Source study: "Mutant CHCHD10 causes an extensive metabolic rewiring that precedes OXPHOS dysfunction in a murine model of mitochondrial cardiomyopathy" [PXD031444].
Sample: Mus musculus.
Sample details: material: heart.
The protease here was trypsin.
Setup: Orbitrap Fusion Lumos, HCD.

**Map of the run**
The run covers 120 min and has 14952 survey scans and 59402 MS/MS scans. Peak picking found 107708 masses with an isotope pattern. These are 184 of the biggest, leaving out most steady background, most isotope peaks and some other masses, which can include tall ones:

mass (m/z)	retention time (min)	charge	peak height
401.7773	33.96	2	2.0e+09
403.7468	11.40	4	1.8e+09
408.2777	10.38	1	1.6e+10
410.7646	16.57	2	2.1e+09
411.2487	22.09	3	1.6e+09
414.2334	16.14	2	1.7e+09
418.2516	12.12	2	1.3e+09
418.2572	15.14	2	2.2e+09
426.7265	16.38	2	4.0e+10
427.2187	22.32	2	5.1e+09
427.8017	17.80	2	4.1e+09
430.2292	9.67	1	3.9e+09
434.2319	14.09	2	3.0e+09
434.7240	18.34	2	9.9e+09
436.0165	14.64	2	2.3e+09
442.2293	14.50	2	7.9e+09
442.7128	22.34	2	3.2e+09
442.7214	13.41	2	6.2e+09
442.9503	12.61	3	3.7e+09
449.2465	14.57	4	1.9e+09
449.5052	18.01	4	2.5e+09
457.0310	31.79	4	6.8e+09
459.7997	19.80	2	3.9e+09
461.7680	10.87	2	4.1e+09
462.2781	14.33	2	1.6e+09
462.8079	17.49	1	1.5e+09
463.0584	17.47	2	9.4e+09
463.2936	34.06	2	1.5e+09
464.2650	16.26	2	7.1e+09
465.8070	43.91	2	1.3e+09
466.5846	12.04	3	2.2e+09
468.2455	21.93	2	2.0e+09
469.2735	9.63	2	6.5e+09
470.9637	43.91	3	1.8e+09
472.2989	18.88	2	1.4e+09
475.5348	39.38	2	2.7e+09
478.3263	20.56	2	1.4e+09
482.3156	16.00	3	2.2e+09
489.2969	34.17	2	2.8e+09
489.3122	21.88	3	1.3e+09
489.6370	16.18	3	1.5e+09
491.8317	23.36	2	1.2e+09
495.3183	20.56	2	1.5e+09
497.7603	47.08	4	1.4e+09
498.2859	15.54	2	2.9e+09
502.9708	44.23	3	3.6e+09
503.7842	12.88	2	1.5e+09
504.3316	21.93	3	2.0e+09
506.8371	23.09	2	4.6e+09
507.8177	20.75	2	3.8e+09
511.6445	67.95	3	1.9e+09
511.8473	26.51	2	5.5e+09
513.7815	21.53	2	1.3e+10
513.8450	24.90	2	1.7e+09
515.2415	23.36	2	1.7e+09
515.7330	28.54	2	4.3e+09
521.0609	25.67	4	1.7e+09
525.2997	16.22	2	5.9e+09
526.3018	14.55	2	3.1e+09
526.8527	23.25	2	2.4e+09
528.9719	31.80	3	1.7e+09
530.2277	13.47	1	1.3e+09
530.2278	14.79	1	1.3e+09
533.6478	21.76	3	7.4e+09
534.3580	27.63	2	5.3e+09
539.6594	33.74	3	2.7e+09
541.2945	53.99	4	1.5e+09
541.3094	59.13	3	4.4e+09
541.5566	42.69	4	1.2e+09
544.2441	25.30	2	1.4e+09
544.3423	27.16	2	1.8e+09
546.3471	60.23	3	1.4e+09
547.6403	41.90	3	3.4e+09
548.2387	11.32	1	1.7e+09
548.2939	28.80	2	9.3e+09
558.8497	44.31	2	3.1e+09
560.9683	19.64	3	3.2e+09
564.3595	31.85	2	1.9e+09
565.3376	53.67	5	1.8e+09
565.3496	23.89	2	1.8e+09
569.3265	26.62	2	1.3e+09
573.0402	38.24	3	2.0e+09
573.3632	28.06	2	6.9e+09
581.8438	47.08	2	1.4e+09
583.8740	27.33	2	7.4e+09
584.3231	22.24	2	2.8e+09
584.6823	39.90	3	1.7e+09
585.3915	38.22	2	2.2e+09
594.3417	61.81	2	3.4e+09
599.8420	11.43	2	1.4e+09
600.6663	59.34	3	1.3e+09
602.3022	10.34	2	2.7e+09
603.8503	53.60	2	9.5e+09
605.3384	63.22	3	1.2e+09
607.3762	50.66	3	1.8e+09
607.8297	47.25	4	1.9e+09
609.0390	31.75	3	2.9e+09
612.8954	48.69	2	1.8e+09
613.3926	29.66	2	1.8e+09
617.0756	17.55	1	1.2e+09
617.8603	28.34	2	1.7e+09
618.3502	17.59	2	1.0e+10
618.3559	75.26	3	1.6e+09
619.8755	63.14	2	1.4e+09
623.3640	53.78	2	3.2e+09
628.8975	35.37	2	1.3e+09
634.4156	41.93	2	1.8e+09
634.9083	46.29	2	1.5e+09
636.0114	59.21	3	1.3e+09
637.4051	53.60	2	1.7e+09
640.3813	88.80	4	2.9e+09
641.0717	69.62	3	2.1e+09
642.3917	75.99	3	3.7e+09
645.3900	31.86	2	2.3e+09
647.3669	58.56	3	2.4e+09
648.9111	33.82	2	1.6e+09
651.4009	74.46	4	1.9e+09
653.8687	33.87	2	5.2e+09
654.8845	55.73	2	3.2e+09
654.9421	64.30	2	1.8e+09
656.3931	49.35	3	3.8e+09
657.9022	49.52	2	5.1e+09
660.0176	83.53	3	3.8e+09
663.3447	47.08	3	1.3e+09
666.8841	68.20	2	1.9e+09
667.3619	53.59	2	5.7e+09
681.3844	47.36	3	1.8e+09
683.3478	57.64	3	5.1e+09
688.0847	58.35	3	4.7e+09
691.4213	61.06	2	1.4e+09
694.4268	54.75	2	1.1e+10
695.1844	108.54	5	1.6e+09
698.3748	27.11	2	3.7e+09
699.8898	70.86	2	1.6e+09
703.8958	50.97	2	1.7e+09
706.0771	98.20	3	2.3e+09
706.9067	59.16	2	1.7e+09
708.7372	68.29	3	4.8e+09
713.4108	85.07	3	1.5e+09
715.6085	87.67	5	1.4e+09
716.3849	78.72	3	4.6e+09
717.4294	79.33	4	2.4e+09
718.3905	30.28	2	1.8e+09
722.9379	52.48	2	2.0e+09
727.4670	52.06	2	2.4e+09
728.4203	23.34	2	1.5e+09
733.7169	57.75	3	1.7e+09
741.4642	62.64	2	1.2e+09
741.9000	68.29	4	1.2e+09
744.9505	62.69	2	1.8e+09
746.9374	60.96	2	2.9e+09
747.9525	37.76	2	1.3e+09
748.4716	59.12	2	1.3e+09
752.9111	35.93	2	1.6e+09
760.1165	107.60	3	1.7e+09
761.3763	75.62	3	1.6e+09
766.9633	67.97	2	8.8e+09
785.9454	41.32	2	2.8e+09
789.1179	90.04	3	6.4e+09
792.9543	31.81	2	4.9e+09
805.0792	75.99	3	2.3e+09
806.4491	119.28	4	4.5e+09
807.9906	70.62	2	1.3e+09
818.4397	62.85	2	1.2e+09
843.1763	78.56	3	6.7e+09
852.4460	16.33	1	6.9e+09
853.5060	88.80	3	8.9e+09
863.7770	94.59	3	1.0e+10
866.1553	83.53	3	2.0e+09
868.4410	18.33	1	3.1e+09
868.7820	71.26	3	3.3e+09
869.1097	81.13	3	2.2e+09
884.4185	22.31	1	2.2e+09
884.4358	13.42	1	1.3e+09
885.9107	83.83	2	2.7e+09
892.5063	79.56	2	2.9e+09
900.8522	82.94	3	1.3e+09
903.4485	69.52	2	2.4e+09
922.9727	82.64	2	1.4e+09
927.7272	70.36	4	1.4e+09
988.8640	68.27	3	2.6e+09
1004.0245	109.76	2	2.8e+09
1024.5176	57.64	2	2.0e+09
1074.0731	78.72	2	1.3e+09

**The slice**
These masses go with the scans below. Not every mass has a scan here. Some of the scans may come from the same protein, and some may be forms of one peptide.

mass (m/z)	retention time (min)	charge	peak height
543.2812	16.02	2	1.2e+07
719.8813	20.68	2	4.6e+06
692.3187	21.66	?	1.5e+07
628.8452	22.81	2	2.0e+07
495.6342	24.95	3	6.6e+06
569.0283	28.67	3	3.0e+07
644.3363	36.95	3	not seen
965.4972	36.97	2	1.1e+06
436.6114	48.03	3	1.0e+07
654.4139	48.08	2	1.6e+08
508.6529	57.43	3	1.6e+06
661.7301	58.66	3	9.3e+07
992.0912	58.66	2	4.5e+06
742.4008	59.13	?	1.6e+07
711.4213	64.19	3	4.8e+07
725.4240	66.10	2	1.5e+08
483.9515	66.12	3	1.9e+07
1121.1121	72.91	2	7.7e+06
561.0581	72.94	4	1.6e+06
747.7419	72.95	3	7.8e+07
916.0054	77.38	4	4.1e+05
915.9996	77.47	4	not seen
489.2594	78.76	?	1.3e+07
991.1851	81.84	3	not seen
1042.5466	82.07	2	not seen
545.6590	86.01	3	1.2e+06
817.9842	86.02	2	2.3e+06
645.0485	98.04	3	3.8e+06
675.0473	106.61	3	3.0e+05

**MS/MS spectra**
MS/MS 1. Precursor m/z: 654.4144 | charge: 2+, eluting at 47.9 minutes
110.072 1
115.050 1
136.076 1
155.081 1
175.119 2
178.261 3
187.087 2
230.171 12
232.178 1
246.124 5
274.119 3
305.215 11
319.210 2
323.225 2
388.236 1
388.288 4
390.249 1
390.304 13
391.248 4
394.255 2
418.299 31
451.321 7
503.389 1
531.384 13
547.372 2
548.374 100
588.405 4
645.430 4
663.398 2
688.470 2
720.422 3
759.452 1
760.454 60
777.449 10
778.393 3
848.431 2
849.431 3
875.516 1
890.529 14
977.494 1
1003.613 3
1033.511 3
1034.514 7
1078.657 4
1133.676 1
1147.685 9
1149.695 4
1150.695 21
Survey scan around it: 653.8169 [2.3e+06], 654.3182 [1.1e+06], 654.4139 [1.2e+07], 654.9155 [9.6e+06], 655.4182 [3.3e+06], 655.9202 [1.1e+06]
Interpretation: (+304.21)-ILGGDPK(+304.21) [confident]
Protein: WD repeat-containing protein 1 (Wdr1, O88342)
Assignments: {"y2": 548.374, "b5": 760.454, "b1": 418.299, "y6": 890.529, "b2": 531.384, "a1": 390.304, "tag ion": 305.215, "y5": 777.449, "y1": 451.321, "b3": 588.405, "b4": 645.430, "y4": 720.422, "y3": 663.398, "int(GG)": 115.050, "a2": 503.389}

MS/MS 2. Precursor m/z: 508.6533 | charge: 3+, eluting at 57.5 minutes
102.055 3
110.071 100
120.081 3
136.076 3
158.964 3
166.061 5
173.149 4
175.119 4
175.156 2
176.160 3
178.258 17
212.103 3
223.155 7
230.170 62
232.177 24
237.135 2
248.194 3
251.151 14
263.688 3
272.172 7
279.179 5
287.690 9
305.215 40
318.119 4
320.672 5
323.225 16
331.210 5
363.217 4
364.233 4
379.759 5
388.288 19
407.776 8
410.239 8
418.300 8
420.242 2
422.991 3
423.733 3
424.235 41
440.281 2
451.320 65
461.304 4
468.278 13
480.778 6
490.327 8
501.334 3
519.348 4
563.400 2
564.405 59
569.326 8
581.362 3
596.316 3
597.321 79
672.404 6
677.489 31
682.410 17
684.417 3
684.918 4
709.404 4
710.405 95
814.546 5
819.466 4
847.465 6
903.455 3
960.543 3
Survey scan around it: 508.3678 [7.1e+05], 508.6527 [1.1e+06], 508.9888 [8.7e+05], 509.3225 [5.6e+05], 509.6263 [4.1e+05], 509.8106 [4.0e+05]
Interpretation: (+304.21)-YEIHLIK(+304.21) [confident]
Protein: Neural cell adhesion molecule L1 (L1cam, P11627)
Assignments: {"Imm-H": 110.071, "b3": 710.405, "b2": 597.321, "y1": 451.320, "y2": 564.405, "b4^2": 424.235, "tag ion": 305.215, "y3": 677.489, "a3": 682.410, "int(IH)": 251.151, "b1": 468.278, "a2": 569.326, "y4^2": 407.776, "int(IH-CO)": 223.155, "b4": 847.465, "b5^2": 480.778, "y4": 814.546, "int(IHL)": 364.233, "a4": 819.466, "b5": 960.543, "Imm-E": 102.055, "Imm-Y": 136.076, "a1": 440.281}

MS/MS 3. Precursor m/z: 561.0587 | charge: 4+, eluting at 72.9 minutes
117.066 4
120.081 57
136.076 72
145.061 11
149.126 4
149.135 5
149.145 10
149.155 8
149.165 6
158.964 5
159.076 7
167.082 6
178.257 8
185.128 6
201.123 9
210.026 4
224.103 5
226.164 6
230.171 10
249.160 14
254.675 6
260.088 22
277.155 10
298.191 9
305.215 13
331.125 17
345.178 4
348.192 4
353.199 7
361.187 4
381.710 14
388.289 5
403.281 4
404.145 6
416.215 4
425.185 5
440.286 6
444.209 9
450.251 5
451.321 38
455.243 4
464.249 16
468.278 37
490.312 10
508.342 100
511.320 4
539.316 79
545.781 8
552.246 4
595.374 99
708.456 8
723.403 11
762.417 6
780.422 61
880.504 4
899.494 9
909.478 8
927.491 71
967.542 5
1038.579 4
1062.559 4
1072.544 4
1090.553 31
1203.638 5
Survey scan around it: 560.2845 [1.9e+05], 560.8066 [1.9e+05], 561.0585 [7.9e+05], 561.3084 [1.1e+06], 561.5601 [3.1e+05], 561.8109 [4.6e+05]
Interpretation: (+304.21)-YAPSGFYIASGDISGK(+304.21) [confident]
Protein: WD repeat-containing protein 1 (Wdr1, O88342)
Assignments: {"y2": 508.342, "y3": 595.374, "b2": 539.316, "Imm-Y": 136.076, "b6": 927.491, "b5": 780.422, "Imm-F": 120.081, "y1": 451.321, "b1": 468.278, "b7": 1090.553, "int(SGD)": 260.088, "int(ASGD)": 331.125, "int(YI-CO)": 249.160, "tag ion": 305.215, "int(SG)": 145.061, "b4": 723.403, "int(YI)": 277.155, "a6": 899.494, "y3^2": 298.191, "int(IS)": 201.123, "y4": 708.456, "b6-H2O": 909.478, "int(AS)": 159.076, "a1": 440.286, "y1^2": 226.164, "b5-H2O": 762.417, "int(IA)": 185.128, "y2^2": 254.675, "b8": 1203.638, "y7": 967.542, "int(SG-CO)": 117.066, "a7": 1062.559, "b7-H2O": 1072.544, "a2": 511.320, "int(PSGFY)": 552.246, "y8": 1038.579, "y6": 880.504, "int(YIA)": 348.192}

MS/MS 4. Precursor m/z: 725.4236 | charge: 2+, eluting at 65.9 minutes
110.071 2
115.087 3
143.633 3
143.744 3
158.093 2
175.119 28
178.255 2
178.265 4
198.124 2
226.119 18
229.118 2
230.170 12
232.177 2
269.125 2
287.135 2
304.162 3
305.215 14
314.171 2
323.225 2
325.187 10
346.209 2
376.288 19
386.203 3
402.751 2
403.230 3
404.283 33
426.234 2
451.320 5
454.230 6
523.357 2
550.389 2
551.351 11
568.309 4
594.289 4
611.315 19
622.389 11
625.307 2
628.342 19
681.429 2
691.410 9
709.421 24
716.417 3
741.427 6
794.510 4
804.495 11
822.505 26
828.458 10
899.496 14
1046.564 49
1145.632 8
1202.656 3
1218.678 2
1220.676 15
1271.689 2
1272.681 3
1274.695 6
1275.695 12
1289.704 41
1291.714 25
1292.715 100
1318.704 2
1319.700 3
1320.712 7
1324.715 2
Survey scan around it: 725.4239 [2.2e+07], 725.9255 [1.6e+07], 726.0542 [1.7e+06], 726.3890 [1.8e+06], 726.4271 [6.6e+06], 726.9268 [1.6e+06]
Interpretation: (+304.21)-VFASLPQVER [confident]
Protein: WD repeat-containing protein 1 (Wdr1, O88342)
Assignments: {"y9": 1046.564, "b1": 404.283, "y1": 175.119, "b5": 822.505, "b4": 709.421, "y5": 628.342, "a1": 376.288, "y5-NH3": 611.315, "int(PQ)": 226.119, "tag ion": 305.215, "y8": 899.496, "b2": 551.351, "b5-H2O": 804.495, "b3": 622.389, "int(PQV)": 325.187, "y7": 828.458, "b4-H2O": 691.410, "int(PQVE)": 454.230, "y6": 741.427, "a5": 794.510, "y3-NH3": 386.203, "precursor-H2O^2": 716.417, "y3": 403.230, "y2": 304.162, "int(VE)": 229.118, "a4": 681.429, "int(PQ-CO)": 198.124, "y1-NH3": 158.093, "y2-NH3": 287.135, "a2": 523.357, "int(SLPQ)": 426.234}

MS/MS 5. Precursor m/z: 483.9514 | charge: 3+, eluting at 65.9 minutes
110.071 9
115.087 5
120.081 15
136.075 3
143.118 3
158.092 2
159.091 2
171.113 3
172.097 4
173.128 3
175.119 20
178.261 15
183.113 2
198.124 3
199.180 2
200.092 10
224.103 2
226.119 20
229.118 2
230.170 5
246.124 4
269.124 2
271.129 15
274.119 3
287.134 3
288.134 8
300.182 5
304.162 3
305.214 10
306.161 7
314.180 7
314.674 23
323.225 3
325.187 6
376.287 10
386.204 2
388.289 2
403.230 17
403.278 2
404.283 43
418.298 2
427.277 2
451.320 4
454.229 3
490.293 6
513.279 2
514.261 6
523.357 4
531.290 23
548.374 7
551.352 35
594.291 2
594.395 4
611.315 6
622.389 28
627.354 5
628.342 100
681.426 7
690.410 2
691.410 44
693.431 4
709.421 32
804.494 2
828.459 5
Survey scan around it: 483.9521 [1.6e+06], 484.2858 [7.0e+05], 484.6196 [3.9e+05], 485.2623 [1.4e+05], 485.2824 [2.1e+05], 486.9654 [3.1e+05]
Same neutral mass as scan 4, in a different charge state and at about the same time. Shared peaks include scan 4's b2, b3, b4, y1, y2, y3, y5 and y7.
Interpretation: (+304.21)-VFASLPQVER [confident]
Protein: WD repeat-containing protein 1 (Wdr1, O88342)
Assignments: {"y5": 628.342, "b4-H2O": 691.410, "b1": 404.283, "b2": 551.352, "b4": 709.421, "b3": 622.389, "y5^2": 314.674, "y4": 531.290, "int(PQ)": 226.119, "y1": 175.119, "y3": 403.230, "Imm-F": 120.081, "a1": 376.287, "tag ion": 305.214, "a4": 681.426, "y5-NH3^2": 306.161, "y4-NH3": 514.261, "y5-NH3": 611.315, "int(PQV)": 325.187, "y7": 828.459, "a3": 594.395, "a2": 523.357, "int(PQ-CO)": 198.124, "y2": 304.162, "int(PQVE)": 454.229, "y2-NH3": 287.134, "int(VE)": 229.118, "y4-H2O": 513.279, "b5-H2O": 804.494, "y1-NH3": 158.092, "y3-NH3": 386.204}

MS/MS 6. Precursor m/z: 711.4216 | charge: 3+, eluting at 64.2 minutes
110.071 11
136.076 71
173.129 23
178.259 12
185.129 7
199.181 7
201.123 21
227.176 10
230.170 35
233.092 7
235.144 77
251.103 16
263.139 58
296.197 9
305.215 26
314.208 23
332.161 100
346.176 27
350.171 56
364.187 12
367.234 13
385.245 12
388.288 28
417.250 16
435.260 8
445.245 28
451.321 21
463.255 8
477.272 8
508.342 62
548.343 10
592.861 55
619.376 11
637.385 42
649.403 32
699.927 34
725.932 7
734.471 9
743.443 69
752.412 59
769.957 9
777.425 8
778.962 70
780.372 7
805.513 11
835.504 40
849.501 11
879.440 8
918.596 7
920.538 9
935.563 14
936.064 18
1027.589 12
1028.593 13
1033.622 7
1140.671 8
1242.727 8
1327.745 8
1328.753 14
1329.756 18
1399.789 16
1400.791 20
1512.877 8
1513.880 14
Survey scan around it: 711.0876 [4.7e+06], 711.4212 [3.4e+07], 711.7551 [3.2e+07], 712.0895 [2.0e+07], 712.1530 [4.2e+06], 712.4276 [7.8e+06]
Interpretation: VYSILASTLK(+304.21)DEGK(+304.21) [confident]
Protein: WD repeat-containing protein 1 (Wdr1, O88342)
Assignments: {"b3-H2O": 332.161, "a2": 235.144, "Imm-Y": 136.076, "y9^2": 778.962, "y8^2": 743.443, "y2": 508.342, "y4": 752.412, "b2": 263.139, "b3": 350.171, "y5^2": 592.861, "y3": 637.385, "y10^2": 835.504, "y7^2": 699.927, "y6^2": 649.403, "b4-H2O": 445.245, "int(YSI-H2O)": 346.176, "tag ion": 305.215, "int(SIL)": 314.208, "int(SI-CO)": 173.129, "y1": 451.321, "int(SI)": 201.123, "y12^2 M+1": 936.064, "int(YS)": 251.103, "y12^2": 935.563, "int(SILA)": 385.245, "int(YSI)": 364.187, "y3-H2O": 619.376, "int(IL)": 227.176, "int(SIL-H2O)": 296.197, "int(STLK(+304.21))": 734.471, "y9-H2O^2": 769.957, "int(YSIL)": 477.272, "a4": 435.260, "b4": 463.255, "int(LA)": 185.129, "int(IL-CO)": 199.181, "int(YS-H2O)": 233.092}

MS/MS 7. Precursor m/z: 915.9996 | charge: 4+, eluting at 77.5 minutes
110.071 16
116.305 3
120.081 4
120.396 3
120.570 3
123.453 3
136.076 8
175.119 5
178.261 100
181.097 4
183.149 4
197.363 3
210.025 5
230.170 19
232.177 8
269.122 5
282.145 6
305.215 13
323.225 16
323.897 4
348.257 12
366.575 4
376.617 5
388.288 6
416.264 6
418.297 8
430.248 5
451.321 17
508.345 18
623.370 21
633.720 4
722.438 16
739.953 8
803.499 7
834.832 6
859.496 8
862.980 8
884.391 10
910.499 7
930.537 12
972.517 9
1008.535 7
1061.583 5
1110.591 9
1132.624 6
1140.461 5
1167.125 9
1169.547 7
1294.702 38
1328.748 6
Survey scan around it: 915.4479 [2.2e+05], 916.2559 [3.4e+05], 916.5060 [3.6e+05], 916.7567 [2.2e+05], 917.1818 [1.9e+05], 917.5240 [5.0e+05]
Interpretation: (+304.21)-LIENTDAAC(+57.02)K(+304.21)YGAFGLPTTVAHVDGK(+304.21) [confident]
Protein: Glutathione S-transferase kappa 1 (Gstk1, Q9DCM2)
Assignments: {"y3": 623.370, "y2": 508.345, "y1": 451.321, "Imm-H": 110.071, "y4": 722.438, "tag ion": 305.215, "y6": 930.537, "b16^2": 1167.125, "b15^2": 1110.591, "b6-H2O": 972.517, "b1": 418.297, "y5": 859.496, "b10^2": 862.980, "Imm-Y": 136.076, "b13^2": 1008.535, "y10": 1328.748, "b8": 1132.624, "y5^2": 430.248, "b7": 1061.583, "Imm-F": 120.081}

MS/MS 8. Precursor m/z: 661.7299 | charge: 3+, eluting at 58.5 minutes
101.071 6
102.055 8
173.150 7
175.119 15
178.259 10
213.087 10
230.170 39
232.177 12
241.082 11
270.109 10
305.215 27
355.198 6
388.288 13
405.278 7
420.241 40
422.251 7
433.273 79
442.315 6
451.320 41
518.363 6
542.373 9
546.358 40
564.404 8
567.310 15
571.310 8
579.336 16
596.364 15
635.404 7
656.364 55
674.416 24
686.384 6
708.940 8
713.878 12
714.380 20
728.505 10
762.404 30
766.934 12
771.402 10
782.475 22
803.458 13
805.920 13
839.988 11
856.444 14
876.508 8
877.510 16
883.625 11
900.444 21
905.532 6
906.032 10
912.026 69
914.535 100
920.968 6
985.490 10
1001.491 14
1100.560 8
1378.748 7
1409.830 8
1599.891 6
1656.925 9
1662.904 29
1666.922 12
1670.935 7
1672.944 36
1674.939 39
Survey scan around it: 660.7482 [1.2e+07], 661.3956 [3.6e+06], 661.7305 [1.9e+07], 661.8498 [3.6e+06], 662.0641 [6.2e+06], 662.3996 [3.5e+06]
Interpretation: (+304.21)-DFFGETVK(+304.21)K(+304.21) [confident]
Protein: Glutathione S-transferase kappa 1 (Gstk1, Q9DCM2)
Assignments: {"y1": 451.320, "b1": 420.241, "tag ion": 305.215, "y8^2": 782.475, "b5": 900.444, "b3": 714.380, "b2": 567.310, "b6": 1001.491, "b8^2": 766.934, "y2": 883.625, "b4": 771.402, "y4^2": 542.373, "b7": 1100.560, "Imm-E": 102.055, "y7^2": 708.940, "y6^2": 635.404, "a3": 686.384, "y2^2": 442.315}

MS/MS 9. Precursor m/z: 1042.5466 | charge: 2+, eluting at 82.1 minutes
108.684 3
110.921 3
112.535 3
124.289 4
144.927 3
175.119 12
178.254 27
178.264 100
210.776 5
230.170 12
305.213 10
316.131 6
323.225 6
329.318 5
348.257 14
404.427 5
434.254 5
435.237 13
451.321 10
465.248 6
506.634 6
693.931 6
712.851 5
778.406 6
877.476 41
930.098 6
Interpretation: none found

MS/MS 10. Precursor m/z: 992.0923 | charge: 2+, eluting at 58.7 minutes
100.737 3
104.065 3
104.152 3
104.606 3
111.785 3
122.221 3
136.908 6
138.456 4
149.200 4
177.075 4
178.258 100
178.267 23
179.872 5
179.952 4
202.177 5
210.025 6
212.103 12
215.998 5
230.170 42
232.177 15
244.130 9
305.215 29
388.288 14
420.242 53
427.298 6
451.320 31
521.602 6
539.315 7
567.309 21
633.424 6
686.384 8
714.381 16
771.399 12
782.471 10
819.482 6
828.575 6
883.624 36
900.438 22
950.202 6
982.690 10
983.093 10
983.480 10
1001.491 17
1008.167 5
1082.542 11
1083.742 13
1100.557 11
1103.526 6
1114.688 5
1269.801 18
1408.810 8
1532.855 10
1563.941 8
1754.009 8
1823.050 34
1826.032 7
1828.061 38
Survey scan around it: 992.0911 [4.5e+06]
Same neutral mass as scan 8, at another charge and at about the same time. Shared peaks include scan 8's b3, b4, b5, b6, b7, y1, y2 and y8^2.
Interpretation: (+304.21)-DFFGETVK(+304.21)K(+304.21) [confident]
Protein: Glutathione S-transferase kappa 1 (Gstk1, Q9DCM2)
Assignments: {"b1": 420.242, "y2": 883.624, "y1": 451.320, "tag ion": 305.215, "b5": 900.438, "b2": 567.309, "y6": 1269.801, "b6": 1001.491, "b3": 714.381, "y4": 1083.742, "b4": 771.399, "b7-H2O": 1082.542, "b7": 1100.557, "precursor-H2O^2": 983.093, "b6-H2O": 983.480, "b8": 1532.855, "y3": 982.690, "y8^2": 782.471, "y8": 1563.941, "a3": 686.384, "a2": 539.315, "int(TVK(+304.21))": 633.424}

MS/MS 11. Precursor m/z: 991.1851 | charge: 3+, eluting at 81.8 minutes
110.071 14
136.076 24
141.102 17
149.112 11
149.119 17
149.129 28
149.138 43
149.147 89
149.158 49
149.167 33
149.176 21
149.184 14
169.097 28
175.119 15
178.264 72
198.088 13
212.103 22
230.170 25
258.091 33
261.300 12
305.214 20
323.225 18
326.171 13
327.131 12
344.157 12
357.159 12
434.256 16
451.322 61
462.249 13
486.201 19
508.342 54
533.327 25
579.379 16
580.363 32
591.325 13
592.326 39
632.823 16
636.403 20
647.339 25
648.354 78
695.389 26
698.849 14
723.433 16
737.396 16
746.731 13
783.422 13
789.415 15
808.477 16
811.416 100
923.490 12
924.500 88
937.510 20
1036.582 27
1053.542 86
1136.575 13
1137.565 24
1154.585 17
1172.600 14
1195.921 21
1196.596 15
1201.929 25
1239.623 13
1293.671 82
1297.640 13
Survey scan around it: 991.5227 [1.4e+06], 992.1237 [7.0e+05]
Interpretation: (+304.21)-EVDYLETQNPALPC(+57.02)VELDEK(+304.21) picked at isotope +1 [confident]
Protein: Olfactomedin-like protein 3 (Olfml3, Q8BK62)
Assignments: {"b4": 811.416, "b5": 924.500, "b6": 1053.542, "y8": 1293.671, "b3": 648.354, "y1": 451.322, "int(PC(+57.02))": 258.091, "y2": 580.363, "int(PA)": 169.097, "y6": 1036.582, "y3": 695.389, "y8^2": 647.339, "b2": 533.327, "Imm-Y": 136.076, "int(NP)": 212.103, "y5": 937.510, "tag ion": 305.214, "int(PC(+57.02)VE)": 486.201, "int(PA-CO)": 141.102, "b7": 1154.585, "b1": 434.256, "y4": 808.477, "a4": 783.422, "b7-H2O": 1136.575, "int(PC(+57.02)V)": 357.159, "int(TQN)": 344.157}

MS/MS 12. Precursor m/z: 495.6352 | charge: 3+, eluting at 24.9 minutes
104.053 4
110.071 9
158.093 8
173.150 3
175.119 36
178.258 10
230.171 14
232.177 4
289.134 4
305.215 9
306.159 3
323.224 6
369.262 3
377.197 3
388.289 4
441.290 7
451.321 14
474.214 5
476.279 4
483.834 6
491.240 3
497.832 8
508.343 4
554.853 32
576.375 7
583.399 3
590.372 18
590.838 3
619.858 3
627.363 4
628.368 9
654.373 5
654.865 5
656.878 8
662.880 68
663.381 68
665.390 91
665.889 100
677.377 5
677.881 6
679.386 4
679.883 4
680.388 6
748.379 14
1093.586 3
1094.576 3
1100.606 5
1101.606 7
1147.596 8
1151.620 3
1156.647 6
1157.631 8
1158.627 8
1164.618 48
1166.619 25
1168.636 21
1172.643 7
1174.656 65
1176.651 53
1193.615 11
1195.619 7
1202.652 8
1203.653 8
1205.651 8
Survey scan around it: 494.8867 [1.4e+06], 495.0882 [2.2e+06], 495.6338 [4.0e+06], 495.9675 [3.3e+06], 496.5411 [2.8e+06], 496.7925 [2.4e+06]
Interpretation: (+304.21)-K(+304.21)GSINAMR [confident]
Protein: Glutathione S-transferase kappa 1 (Gstk1, Q9DCM2)
Assignments: {"y1": 175.119, "b5^2": 554.853, "b6^2": 590.372, "y7": 748.379, "tag ion": 305.215, "b4^2": 497.832, "y1-NH3": 158.093, "b3^2": 441.290, "y4-NH3": 474.214, "Imm-M": 104.053, "y2-NH3": 289.134, "y4": 491.240, "b1^2": 369.262, "y3": 377.197, "y2": 306.159}

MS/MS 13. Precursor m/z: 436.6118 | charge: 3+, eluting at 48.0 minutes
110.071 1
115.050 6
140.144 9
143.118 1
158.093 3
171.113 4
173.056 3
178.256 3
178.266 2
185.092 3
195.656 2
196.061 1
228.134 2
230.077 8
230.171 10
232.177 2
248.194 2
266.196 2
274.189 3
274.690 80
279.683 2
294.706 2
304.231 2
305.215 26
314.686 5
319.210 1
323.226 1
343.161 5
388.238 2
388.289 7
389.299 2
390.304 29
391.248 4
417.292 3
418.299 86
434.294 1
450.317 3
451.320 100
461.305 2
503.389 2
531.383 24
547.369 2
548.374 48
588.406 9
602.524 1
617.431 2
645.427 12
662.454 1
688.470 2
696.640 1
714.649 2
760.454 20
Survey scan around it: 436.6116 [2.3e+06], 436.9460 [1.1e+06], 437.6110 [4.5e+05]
The same neutral mass as scan 1, in a different charge state and at about the same time. Shared peaks include scan 1's b1, b2, b3, b4, b5, y1 and y2.
Interpretation: (+304.21)-ILGGDPK(+304.21) [confident]
Protein: WD repeat-containing protein 1 (Wdr1, O88342)
Assignments: {"y1": 451.320, "b1": 418.299, "y2^2": 274.690, "y2": 548.374, "a1": 390.304, "tag ion": 305.215, "b2": 531.383, "b5": 760.454, "b4": 645.427, "b3": 588.406, "int(GGD)": 230.077, "int(GG)": 115.050, "int(LGGD)": 343.161, "int(LG)": 171.113, "int(GD)": 173.056, "a2": 503.389, "int(LGG)": 228.134, "a4": 617.431, "int(LG-CO)": 143.118, "y1-NH3": 434.294}

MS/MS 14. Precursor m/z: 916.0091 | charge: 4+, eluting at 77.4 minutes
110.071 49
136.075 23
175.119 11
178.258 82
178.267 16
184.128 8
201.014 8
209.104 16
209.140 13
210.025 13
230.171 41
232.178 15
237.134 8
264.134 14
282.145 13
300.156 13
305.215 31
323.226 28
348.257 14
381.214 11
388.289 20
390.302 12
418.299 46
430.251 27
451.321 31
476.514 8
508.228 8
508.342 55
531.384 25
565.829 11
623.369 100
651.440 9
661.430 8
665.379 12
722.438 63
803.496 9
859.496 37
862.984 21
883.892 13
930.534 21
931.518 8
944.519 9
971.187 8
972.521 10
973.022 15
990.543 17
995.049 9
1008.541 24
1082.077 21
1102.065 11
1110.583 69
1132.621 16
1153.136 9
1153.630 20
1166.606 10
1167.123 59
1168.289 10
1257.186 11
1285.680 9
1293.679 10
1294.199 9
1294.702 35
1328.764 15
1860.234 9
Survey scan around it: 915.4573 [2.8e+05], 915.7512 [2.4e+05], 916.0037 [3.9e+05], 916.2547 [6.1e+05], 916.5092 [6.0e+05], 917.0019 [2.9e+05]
The same precursor as scan 7 and at about the same time. Shared peaks include scan 7's b16^2, y1, y2, y3, y4, y5, y5^2 and y6.
Interpretation: (+304.21)-LIENTDAAC(+57.02)K(+304.21)YGAFGLPTTVAHVDGK(+304.21) [fairly confident]
Protein: Glutathione S-transferase kappa 1 (Gstk1, Q9DCM2)
Assignments: {"y3": 623.369, "b15^2": 1110.583, "y4": 722.438, "b16^2": 1167.123, "y2": 508.342, "Imm-H": 110.071, "b1": 418.299, "y5": 859.496, "tag ion": 305.215, "y1": 451.321, "y5^2": 430.251, "b2": 531.384, "b13^2": 1008.541, "Imm-Y": 136.075, "b10^2": 862.984, "b14^2": 1082.077, "y6": 930.534, "b6": 990.543, "b8": 1132.621, "int(AH)": 209.104, "b12^2": 973.022, "int(HV-CO)": 209.140, "int(PTT-H2O)": 282.145, "int(PTT)": 300.156, "a1": 390.302, "b15-NH3^2": 1102.065, "y8^2": 565.829, "b11^2": 944.519, "int(HV)": 237.134}

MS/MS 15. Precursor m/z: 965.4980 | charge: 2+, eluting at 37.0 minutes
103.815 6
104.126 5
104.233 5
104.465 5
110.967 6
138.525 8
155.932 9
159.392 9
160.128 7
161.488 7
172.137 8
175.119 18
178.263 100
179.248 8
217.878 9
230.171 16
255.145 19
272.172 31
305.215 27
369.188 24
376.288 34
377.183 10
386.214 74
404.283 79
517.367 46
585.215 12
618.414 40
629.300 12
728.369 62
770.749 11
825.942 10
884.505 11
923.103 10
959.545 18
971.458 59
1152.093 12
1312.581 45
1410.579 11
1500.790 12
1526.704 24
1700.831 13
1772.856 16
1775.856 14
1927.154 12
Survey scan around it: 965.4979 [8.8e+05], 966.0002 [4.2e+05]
Interpretation: (+304.21)-VLTPEDQDVQDNPR [confident]
Protein: 12S rRNA N(4)-cytidine methyltransferase METTL15 (Mettl15, Q9DCL4)
Assignments: {"b1": 404.283, "y3": 386.214, "y6": 728.369, "y8": 971.458, "b2": 517.367, "y11": 1312.581, "b3": 618.414, "a1": 376.288, "y2": 272.172, "tag ion": 305.215, "y3-NH3": 369.188, "y13": 1526.704, "y2-NH3": 255.145, "y1": 175.119, "b6": 959.545, "y5": 629.300, "int(PEDQD)": 585.215}

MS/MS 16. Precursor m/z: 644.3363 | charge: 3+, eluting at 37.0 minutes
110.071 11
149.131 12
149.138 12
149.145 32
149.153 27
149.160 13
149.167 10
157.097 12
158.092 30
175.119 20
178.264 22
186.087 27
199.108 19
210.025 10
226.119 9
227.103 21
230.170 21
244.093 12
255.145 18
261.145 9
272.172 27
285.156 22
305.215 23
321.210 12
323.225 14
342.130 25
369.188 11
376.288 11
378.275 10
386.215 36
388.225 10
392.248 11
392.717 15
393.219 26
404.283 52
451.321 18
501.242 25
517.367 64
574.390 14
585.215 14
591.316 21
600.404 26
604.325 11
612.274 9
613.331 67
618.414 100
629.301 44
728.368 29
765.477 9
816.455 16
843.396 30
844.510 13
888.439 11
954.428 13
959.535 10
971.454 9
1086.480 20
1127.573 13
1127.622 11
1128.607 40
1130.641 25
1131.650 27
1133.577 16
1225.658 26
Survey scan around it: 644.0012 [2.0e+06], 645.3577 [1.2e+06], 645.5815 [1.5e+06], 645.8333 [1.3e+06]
Interpretation: (+304.21)-VLTPEDQDVQDNPR picked at isotope +1 [confident]
Protein: 12S rRNA N(4)-cytidine methyltransferase METTL15 (Mettl15, Q9DCL4)
Assignments: {"b3": 618.414, "b2": 517.367, "b1": 404.283, "y5": 629.301, "y3": 386.215, "y1-NH3": 158.092, "y7": 843.396, "y6": 728.368, "y2": 272.172, "b3-H2O": 600.404, "y4": 501.242, "int(PED)": 342.130, "tag ion": 305.215, "int(PE)": 227.103, "y1": 175.119, "y9": 1086.480, "int(TP)": 199.108, "y2-NH3": 255.145, "int(PEDQD)": 585.215, "y8-NH3": 954.428, "b5": 844.510, "int(DQ)": 244.093, "a1": 376.288, "y3-NH3": 369.188, "b6": 959.535, "y8": 971.454, "y5-NH3": 612.274}

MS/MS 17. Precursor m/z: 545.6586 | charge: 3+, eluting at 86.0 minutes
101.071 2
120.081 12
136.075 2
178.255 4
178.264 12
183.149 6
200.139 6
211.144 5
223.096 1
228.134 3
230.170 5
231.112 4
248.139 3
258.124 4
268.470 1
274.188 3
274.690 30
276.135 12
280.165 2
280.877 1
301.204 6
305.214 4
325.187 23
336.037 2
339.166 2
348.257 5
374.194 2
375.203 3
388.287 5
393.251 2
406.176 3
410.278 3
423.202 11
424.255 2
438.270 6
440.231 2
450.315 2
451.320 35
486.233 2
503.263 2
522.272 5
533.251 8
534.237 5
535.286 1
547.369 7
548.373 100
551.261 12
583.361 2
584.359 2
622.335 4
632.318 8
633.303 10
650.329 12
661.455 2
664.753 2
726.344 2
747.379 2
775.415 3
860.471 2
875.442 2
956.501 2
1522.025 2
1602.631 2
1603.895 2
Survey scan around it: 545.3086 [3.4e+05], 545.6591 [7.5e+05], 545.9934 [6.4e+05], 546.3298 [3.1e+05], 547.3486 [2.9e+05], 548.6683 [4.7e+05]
Interpretation: QFFQVPLNIPK(+304.21) [confident]
Protein: Glutathione S-transferase kappa 1 (Gstk1, Q9DCM2)
Assignments: {"y2": 548.373, "y1": 451.320, "y2^2": 274.690, "int(QVP)": 325.187, "b4": 551.261, "b2": 276.135, "b5": 650.329, "Imm-F": 120.081, "b3": 423.202, "b5-NH3": 633.303, "b4-H2O": 533.251, "b5-H2O": 632.318, "int(PL-CO)": 183.149, "int(QV-CO)": 200.139, "int(QVPL)": 438.270, "b4-NH3": 534.237, "int(PL)": 211.144, "int(FFQV)": 522.272, "b2-H2O": 258.124, "tag ion": 305.214, "a5": 622.335, "a2": 248.139, "b3-NH3": 406.176, "int(QV)": 228.134, "int(FQV)": 375.203, "a1": 101.071, "b7": 860.471, "b8-H2O": 956.501, "int(VPLN)": 424.255, "b6": 747.379, "y3": 661.455}

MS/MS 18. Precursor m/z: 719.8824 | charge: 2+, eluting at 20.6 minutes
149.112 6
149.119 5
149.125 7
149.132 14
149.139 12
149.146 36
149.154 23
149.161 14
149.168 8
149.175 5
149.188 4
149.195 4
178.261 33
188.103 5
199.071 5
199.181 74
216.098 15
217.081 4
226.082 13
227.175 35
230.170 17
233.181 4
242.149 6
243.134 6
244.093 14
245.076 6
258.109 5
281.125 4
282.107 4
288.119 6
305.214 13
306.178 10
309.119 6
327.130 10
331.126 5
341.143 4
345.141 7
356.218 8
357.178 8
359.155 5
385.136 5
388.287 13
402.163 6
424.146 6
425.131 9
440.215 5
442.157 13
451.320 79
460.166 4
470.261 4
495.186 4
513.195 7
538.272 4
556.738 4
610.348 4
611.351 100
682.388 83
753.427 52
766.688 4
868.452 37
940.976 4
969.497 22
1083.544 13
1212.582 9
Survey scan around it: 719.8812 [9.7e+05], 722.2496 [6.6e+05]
Interpretation: LIENTDAAC(+57.02)K(+304.21) [confident]
Protein: Glutathione S-transferase kappa 1 (Gstk1, Q9DCM2)
Assignments: {"y2": 611.351, "y3": 682.388, "y1": 451.320, "a2": 199.181, "y4": 753.427, "y5": 868.452, "b2": 227.175, "y6": 969.497, "int(NT)": 216.098, "int(EN)": 244.093, "y7": 1083.544, "tag ion": 305.214, "int(EN-H2O)": 226.082, "int(ENT-H2O)": 327.130, "y8": 1212.582, "b3": 356.218, "int(IEN)": 357.178, "int(ENT)": 345.141, "int(IE)": 243.134, "int(TDA)": 288.119, "int(NTDA)": 402.163, "int(TD-H2O)": 199.071, "int(NTD)": 331.126, "int(DAA)": 258.109, "int(NT-CO)": 188.103, "int(TDAA)": 359.155, "int(TD)": 217.081, "b4": 470.261, "int(ENTD)": 460.166}

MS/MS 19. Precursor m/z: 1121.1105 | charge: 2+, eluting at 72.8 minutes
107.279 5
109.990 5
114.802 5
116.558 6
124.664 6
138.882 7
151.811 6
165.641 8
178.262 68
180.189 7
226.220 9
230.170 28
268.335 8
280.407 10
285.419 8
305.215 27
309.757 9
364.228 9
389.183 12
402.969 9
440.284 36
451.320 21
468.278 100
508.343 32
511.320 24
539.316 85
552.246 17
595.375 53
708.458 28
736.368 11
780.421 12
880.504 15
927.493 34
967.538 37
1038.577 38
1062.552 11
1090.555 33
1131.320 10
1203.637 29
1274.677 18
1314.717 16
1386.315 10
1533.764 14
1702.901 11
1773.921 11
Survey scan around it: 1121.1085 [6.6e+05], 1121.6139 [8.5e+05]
Same neutral mass as scan 3, in a different charge state and at about the same time. Shared peaks include that scan's b8, y1, y2, y3, y4, y6, y7 and y8.
Interpretation: (+304.21)-YAPSGFYIASGDISGK(+304.21) [confident]
Protein: WD repeat-containing protein 1 (Wdr1, O88342)
Assignments: {"b1": 468.278, "b2": 539.316, "y3": 595.375, "y8": 1038.577, "y7": 967.538, "a1": 440.284, "b6": 927.493, "b7": 1090.555, "y2": 508.343, "b8": 1203.637, "y4": 708.458, "tag ion": 305.215, "a2": 511.320, "y1": 451.320, "b9": 1274.677, "int(PSGFY)": 552.246, "y10": 1314.717, "y6": 880.504, "b12": 1533.764, "b5": 780.421, "int(PSGF)": 389.183, "y14": 1702.901}

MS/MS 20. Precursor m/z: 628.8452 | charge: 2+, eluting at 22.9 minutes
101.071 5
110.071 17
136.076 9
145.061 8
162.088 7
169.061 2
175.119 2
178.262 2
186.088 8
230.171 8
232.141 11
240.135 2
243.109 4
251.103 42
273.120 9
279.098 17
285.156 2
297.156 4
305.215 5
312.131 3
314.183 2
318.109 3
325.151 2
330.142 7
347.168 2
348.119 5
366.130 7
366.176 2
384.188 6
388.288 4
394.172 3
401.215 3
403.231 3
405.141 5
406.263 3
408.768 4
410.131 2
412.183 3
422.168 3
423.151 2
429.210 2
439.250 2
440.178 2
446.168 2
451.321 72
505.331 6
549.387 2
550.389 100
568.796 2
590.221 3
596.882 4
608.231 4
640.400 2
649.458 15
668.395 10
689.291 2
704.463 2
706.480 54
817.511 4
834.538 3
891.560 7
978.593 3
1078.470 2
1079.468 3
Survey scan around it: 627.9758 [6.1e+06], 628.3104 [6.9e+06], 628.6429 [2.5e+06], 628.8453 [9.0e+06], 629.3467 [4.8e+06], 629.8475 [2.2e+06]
Interpretation: DYSGQGVVK(+304.21) [confident]
Protein: WD repeat-containing protein 1 (Wdr1, O88342)
Assignments: {"y2": 550.389, "y1": 451.321, "y4": 706.480, "a2": 251.103, "b2": 279.098, "y3": 649.458, "Imm-Y": 136.076, "int(SGQ)": 273.120, "int(GQ)": 186.088, "int(SG)": 145.061, "int(SGQG)": 330.142, "b3": 366.130, "y6": 891.560, "b3-H2O": 348.119, "b4-H2O": 405.141, "tag ion": 305.215, "Imm-Q": 101.071, "int(GQG)": 243.109, "b6": 608.231, "y5-NH3": 817.511, "b6-H2O": 590.221, "y7": 978.593, "y5": 834.538, "int(QGV)": 285.156, "b4": 423.151, "b7-H2O": 689.291}

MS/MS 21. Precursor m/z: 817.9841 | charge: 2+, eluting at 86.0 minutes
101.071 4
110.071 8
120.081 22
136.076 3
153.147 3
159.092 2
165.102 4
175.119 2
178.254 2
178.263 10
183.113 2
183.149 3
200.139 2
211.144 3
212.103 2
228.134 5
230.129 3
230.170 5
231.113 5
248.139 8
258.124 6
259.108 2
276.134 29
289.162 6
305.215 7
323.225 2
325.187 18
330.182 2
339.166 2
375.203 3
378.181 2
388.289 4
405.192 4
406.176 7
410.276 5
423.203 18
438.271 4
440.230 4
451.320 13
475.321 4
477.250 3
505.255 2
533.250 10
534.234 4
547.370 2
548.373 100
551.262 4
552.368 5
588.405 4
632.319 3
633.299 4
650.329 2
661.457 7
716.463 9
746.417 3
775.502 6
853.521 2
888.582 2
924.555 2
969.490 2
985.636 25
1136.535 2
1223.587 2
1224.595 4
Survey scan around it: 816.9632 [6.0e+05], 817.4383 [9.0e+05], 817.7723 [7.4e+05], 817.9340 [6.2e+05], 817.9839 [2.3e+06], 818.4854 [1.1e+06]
The same neutral mass as scan 17, at another charge and at about the same time. Shared peaks include scan 17's b2, b3, b4, b5, y1, y2 and y3.
Interpretation: QFFQVPLNIPK(+304.21) [confident]
Protein: Glutathione S-transferase kappa 1 (Gstk1, Q9DCM2)
Assignments: {"y2": 548.373, "b2": 276.134, "y6": 985.636, "Imm-F": 120.081, "b3": 423.203, "int(QVP)": 325.187, "y1": 451.320, "b4-H2O": 533.250, "a2": 248.139, "b3-NH3": 406.176, "tag ion": 305.215, "y3": 661.457, "b2-H2O": 258.124, "y4": 775.502, "int(QV)": 228.134, "b4": 551.262, "int(QVPL)": 438.271, "b3-H2O": 405.192, "b4-NH3": 534.234, "b5-NH3": 633.299, "a1": 101.071, "int(PL-CO)": 183.149, "int(PL)": 211.144, "b5-H2O": 632.319, "int(FQV)": 375.203, "b2-NH3": 259.108, "y5": 888.582, "b5": 650.329, "int(QV-CO)": 200.139}

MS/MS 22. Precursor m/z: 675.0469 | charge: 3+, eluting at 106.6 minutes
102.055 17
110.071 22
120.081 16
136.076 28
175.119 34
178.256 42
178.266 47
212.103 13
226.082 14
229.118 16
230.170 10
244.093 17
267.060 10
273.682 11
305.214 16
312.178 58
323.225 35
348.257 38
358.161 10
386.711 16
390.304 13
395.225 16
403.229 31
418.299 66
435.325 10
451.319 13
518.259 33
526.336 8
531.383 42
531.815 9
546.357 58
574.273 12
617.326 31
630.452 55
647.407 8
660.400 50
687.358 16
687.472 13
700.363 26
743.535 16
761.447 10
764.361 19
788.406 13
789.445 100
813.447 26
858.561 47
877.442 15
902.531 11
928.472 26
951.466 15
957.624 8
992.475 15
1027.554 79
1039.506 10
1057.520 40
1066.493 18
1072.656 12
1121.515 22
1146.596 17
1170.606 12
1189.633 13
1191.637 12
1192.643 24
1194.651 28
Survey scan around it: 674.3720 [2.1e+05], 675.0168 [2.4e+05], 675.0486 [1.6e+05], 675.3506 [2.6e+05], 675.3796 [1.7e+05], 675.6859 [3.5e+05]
Interpretation: (+304.21)-LLVLDVDYTLFDHR [confident]
Protein: Ubiquitin-like domain-containing CTD phosphatase 1 (Ublcp1, Q8BGR9)
Assignments: {"b1": 418.299, "y2": 312.178, "b3": 630.452, "b5": 858.561, "b2": 531.383, "y1": 175.119, "Imm-Y": 136.076, "Imm-H": 110.071, "y8": 1066.493, "Imm-F": 120.081, "tag ion": 305.214, "b4": 743.535, "y5": 687.358, "y7": 951.466, "a1": 390.304, "y6": 788.406, "y4": 574.273, "b7": 1072.656, "b6": 957.624}
Probable co-eluting peptide: (+304.21)-LQNEIEDLM(+15.99)VDVER [z=3] - y3 403.229, y4 518.259, b2 546.357, y5 617.326, b3 660.400, y6 764.361, b4 789.445, y7 877.442, b5 902.531, y8 992.475, y9 1121.515, b7 1146.596

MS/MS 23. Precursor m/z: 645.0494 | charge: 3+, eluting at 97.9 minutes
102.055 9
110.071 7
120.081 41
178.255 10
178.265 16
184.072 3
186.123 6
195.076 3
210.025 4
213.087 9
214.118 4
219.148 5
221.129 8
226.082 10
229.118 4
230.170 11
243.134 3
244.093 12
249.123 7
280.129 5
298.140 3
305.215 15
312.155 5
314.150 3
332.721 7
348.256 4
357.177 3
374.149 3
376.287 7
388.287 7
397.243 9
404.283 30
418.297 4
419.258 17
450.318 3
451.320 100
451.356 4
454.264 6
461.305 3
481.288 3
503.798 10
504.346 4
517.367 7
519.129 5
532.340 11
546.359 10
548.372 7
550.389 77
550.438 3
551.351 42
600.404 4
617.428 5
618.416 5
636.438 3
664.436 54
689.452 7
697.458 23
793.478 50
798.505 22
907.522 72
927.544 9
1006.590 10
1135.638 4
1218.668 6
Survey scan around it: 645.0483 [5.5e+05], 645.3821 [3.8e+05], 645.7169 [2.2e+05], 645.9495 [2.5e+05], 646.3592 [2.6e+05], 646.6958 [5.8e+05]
Interpretation: (+304.21)-VFLENVETFVK(+304.21) [confident]
Protein: Elongator complex protein 1 (Elp1, Q7TT37)
Assignments: {"y1": 451.320, "y2": 550.389, "b5": 907.522, "b3": 664.436, "b4": 793.478, "b2": 551.351, "Imm-F": 120.081, "b1": 404.283, "y3": 697.458, "y4": 798.505, "tag ion": 305.215, "int(EN)": 244.093, "b6": 1006.590, "int(EN-H2O)": 226.082, "Imm-E": 102.055, "y5": 927.544, "int(TF-CO)": 221.129, "a1": 376.287, "int(TF)": 249.123, "b8-H2O": 1218.668, "int(NV-CO)": 186.123, "int(VE)": 229.118, "int(NV)": 214.118, "b7": 1135.638, "int(LE)": 243.134, "int(LEN)": 357.177, "a3": 636.438}

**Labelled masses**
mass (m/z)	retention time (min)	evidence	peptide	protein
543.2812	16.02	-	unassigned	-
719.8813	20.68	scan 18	LIENTDAAC(+57.02)K(+304.21)	Gstk1
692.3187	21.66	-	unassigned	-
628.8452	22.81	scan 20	DYSGQGVVK(+304.21)	Wdr1
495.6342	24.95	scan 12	(+304.21)-K(+304.21)GSINAMR	Gstk1
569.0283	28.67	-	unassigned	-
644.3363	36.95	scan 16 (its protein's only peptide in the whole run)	(+304.21)-VLTPEDQDVQDNPR picked at isotope +1	Mettl15 (rests on one peptide)
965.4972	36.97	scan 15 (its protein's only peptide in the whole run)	(+304.21)-VLTPEDQDVQDNPR	Mettl15 (rests on one peptide)
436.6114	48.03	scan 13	(+304.21)-ILGGDPK(+304.21)	Wdr1
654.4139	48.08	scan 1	(+304.21)-ILGGDPK(+304.21)	Wdr1
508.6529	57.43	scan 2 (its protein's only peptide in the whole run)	(+304.21)-YEIHLIK(+304.21)	L1cam (rests on one peptide)
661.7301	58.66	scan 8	(+304.21)-DFFGETVK(+304.21)K(+304.21)	Gstk1
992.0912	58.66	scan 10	(+304.21)-DFFGETVK(+304.21)K(+304.21)	Gstk1
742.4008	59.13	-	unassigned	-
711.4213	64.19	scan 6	VYSILASTLK(+304.21)DEGK(+304.21)	Wdr1
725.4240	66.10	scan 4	(+304.21)-VFASLPQVER	Wdr1
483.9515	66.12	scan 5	(+304.21)-VFASLPQVER	Wdr1
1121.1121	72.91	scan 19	(+304.21)-YAPSGFYIASGDISGK(+304.21)	Wdr1
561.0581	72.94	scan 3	(+304.21)-YAPSGFYIASGDISGK(+304.21)	Wdr1
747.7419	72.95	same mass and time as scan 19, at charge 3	(+304.21)-YAPSGFYIASGDISGK(+304.21)	Wdr1
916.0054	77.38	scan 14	(+304.21)-LIENTDAAC(+57.02)K(+304.21)YGAFGLPTTVAHVDGK(+304.21)	Gstk1
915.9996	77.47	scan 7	(+304.21)-LIENTDAAC(+57.02)K(+304.21)YGAFGLPTTVAHVDGK(+304.21)	Gstk1
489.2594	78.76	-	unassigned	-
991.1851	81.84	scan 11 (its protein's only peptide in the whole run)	(+304.21)-EVDYLETQNPALPC(+57.02)VELDEK(+304.21) picked at isotope +1	Olfml3 (rests on one peptide)
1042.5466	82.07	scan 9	unassigned	-
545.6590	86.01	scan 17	QFFQVPLNIPK(+304.21)	Gstk1
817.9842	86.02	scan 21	QFFQVPLNIPK(+304.21)	Gstk1
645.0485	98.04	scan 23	(+304.21)-VFLENVETFVK(+304.21)	Elp1
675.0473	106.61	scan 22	(+304.21)-LLVLDVDYTLFDHR	Ublcp1

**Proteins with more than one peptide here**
- Scans 1, 3, 4, 5, 6, 13, 19 and 20: 5 peptides of WD repeat-containing protein 1 (Wdr1, O88342). These scans cover residues 8-17, 22-28, 66-81, 397-405 and 471-484 of its 606 residues.
- Scans 7, 8, 10, 12, 14, 17, 18 and 21: 5 peptides of Glutathione S-transferase kappa 1 (Gstk1, Q9DCM2). These scans cover residues 75-101 and 168-193 of its 226 residues.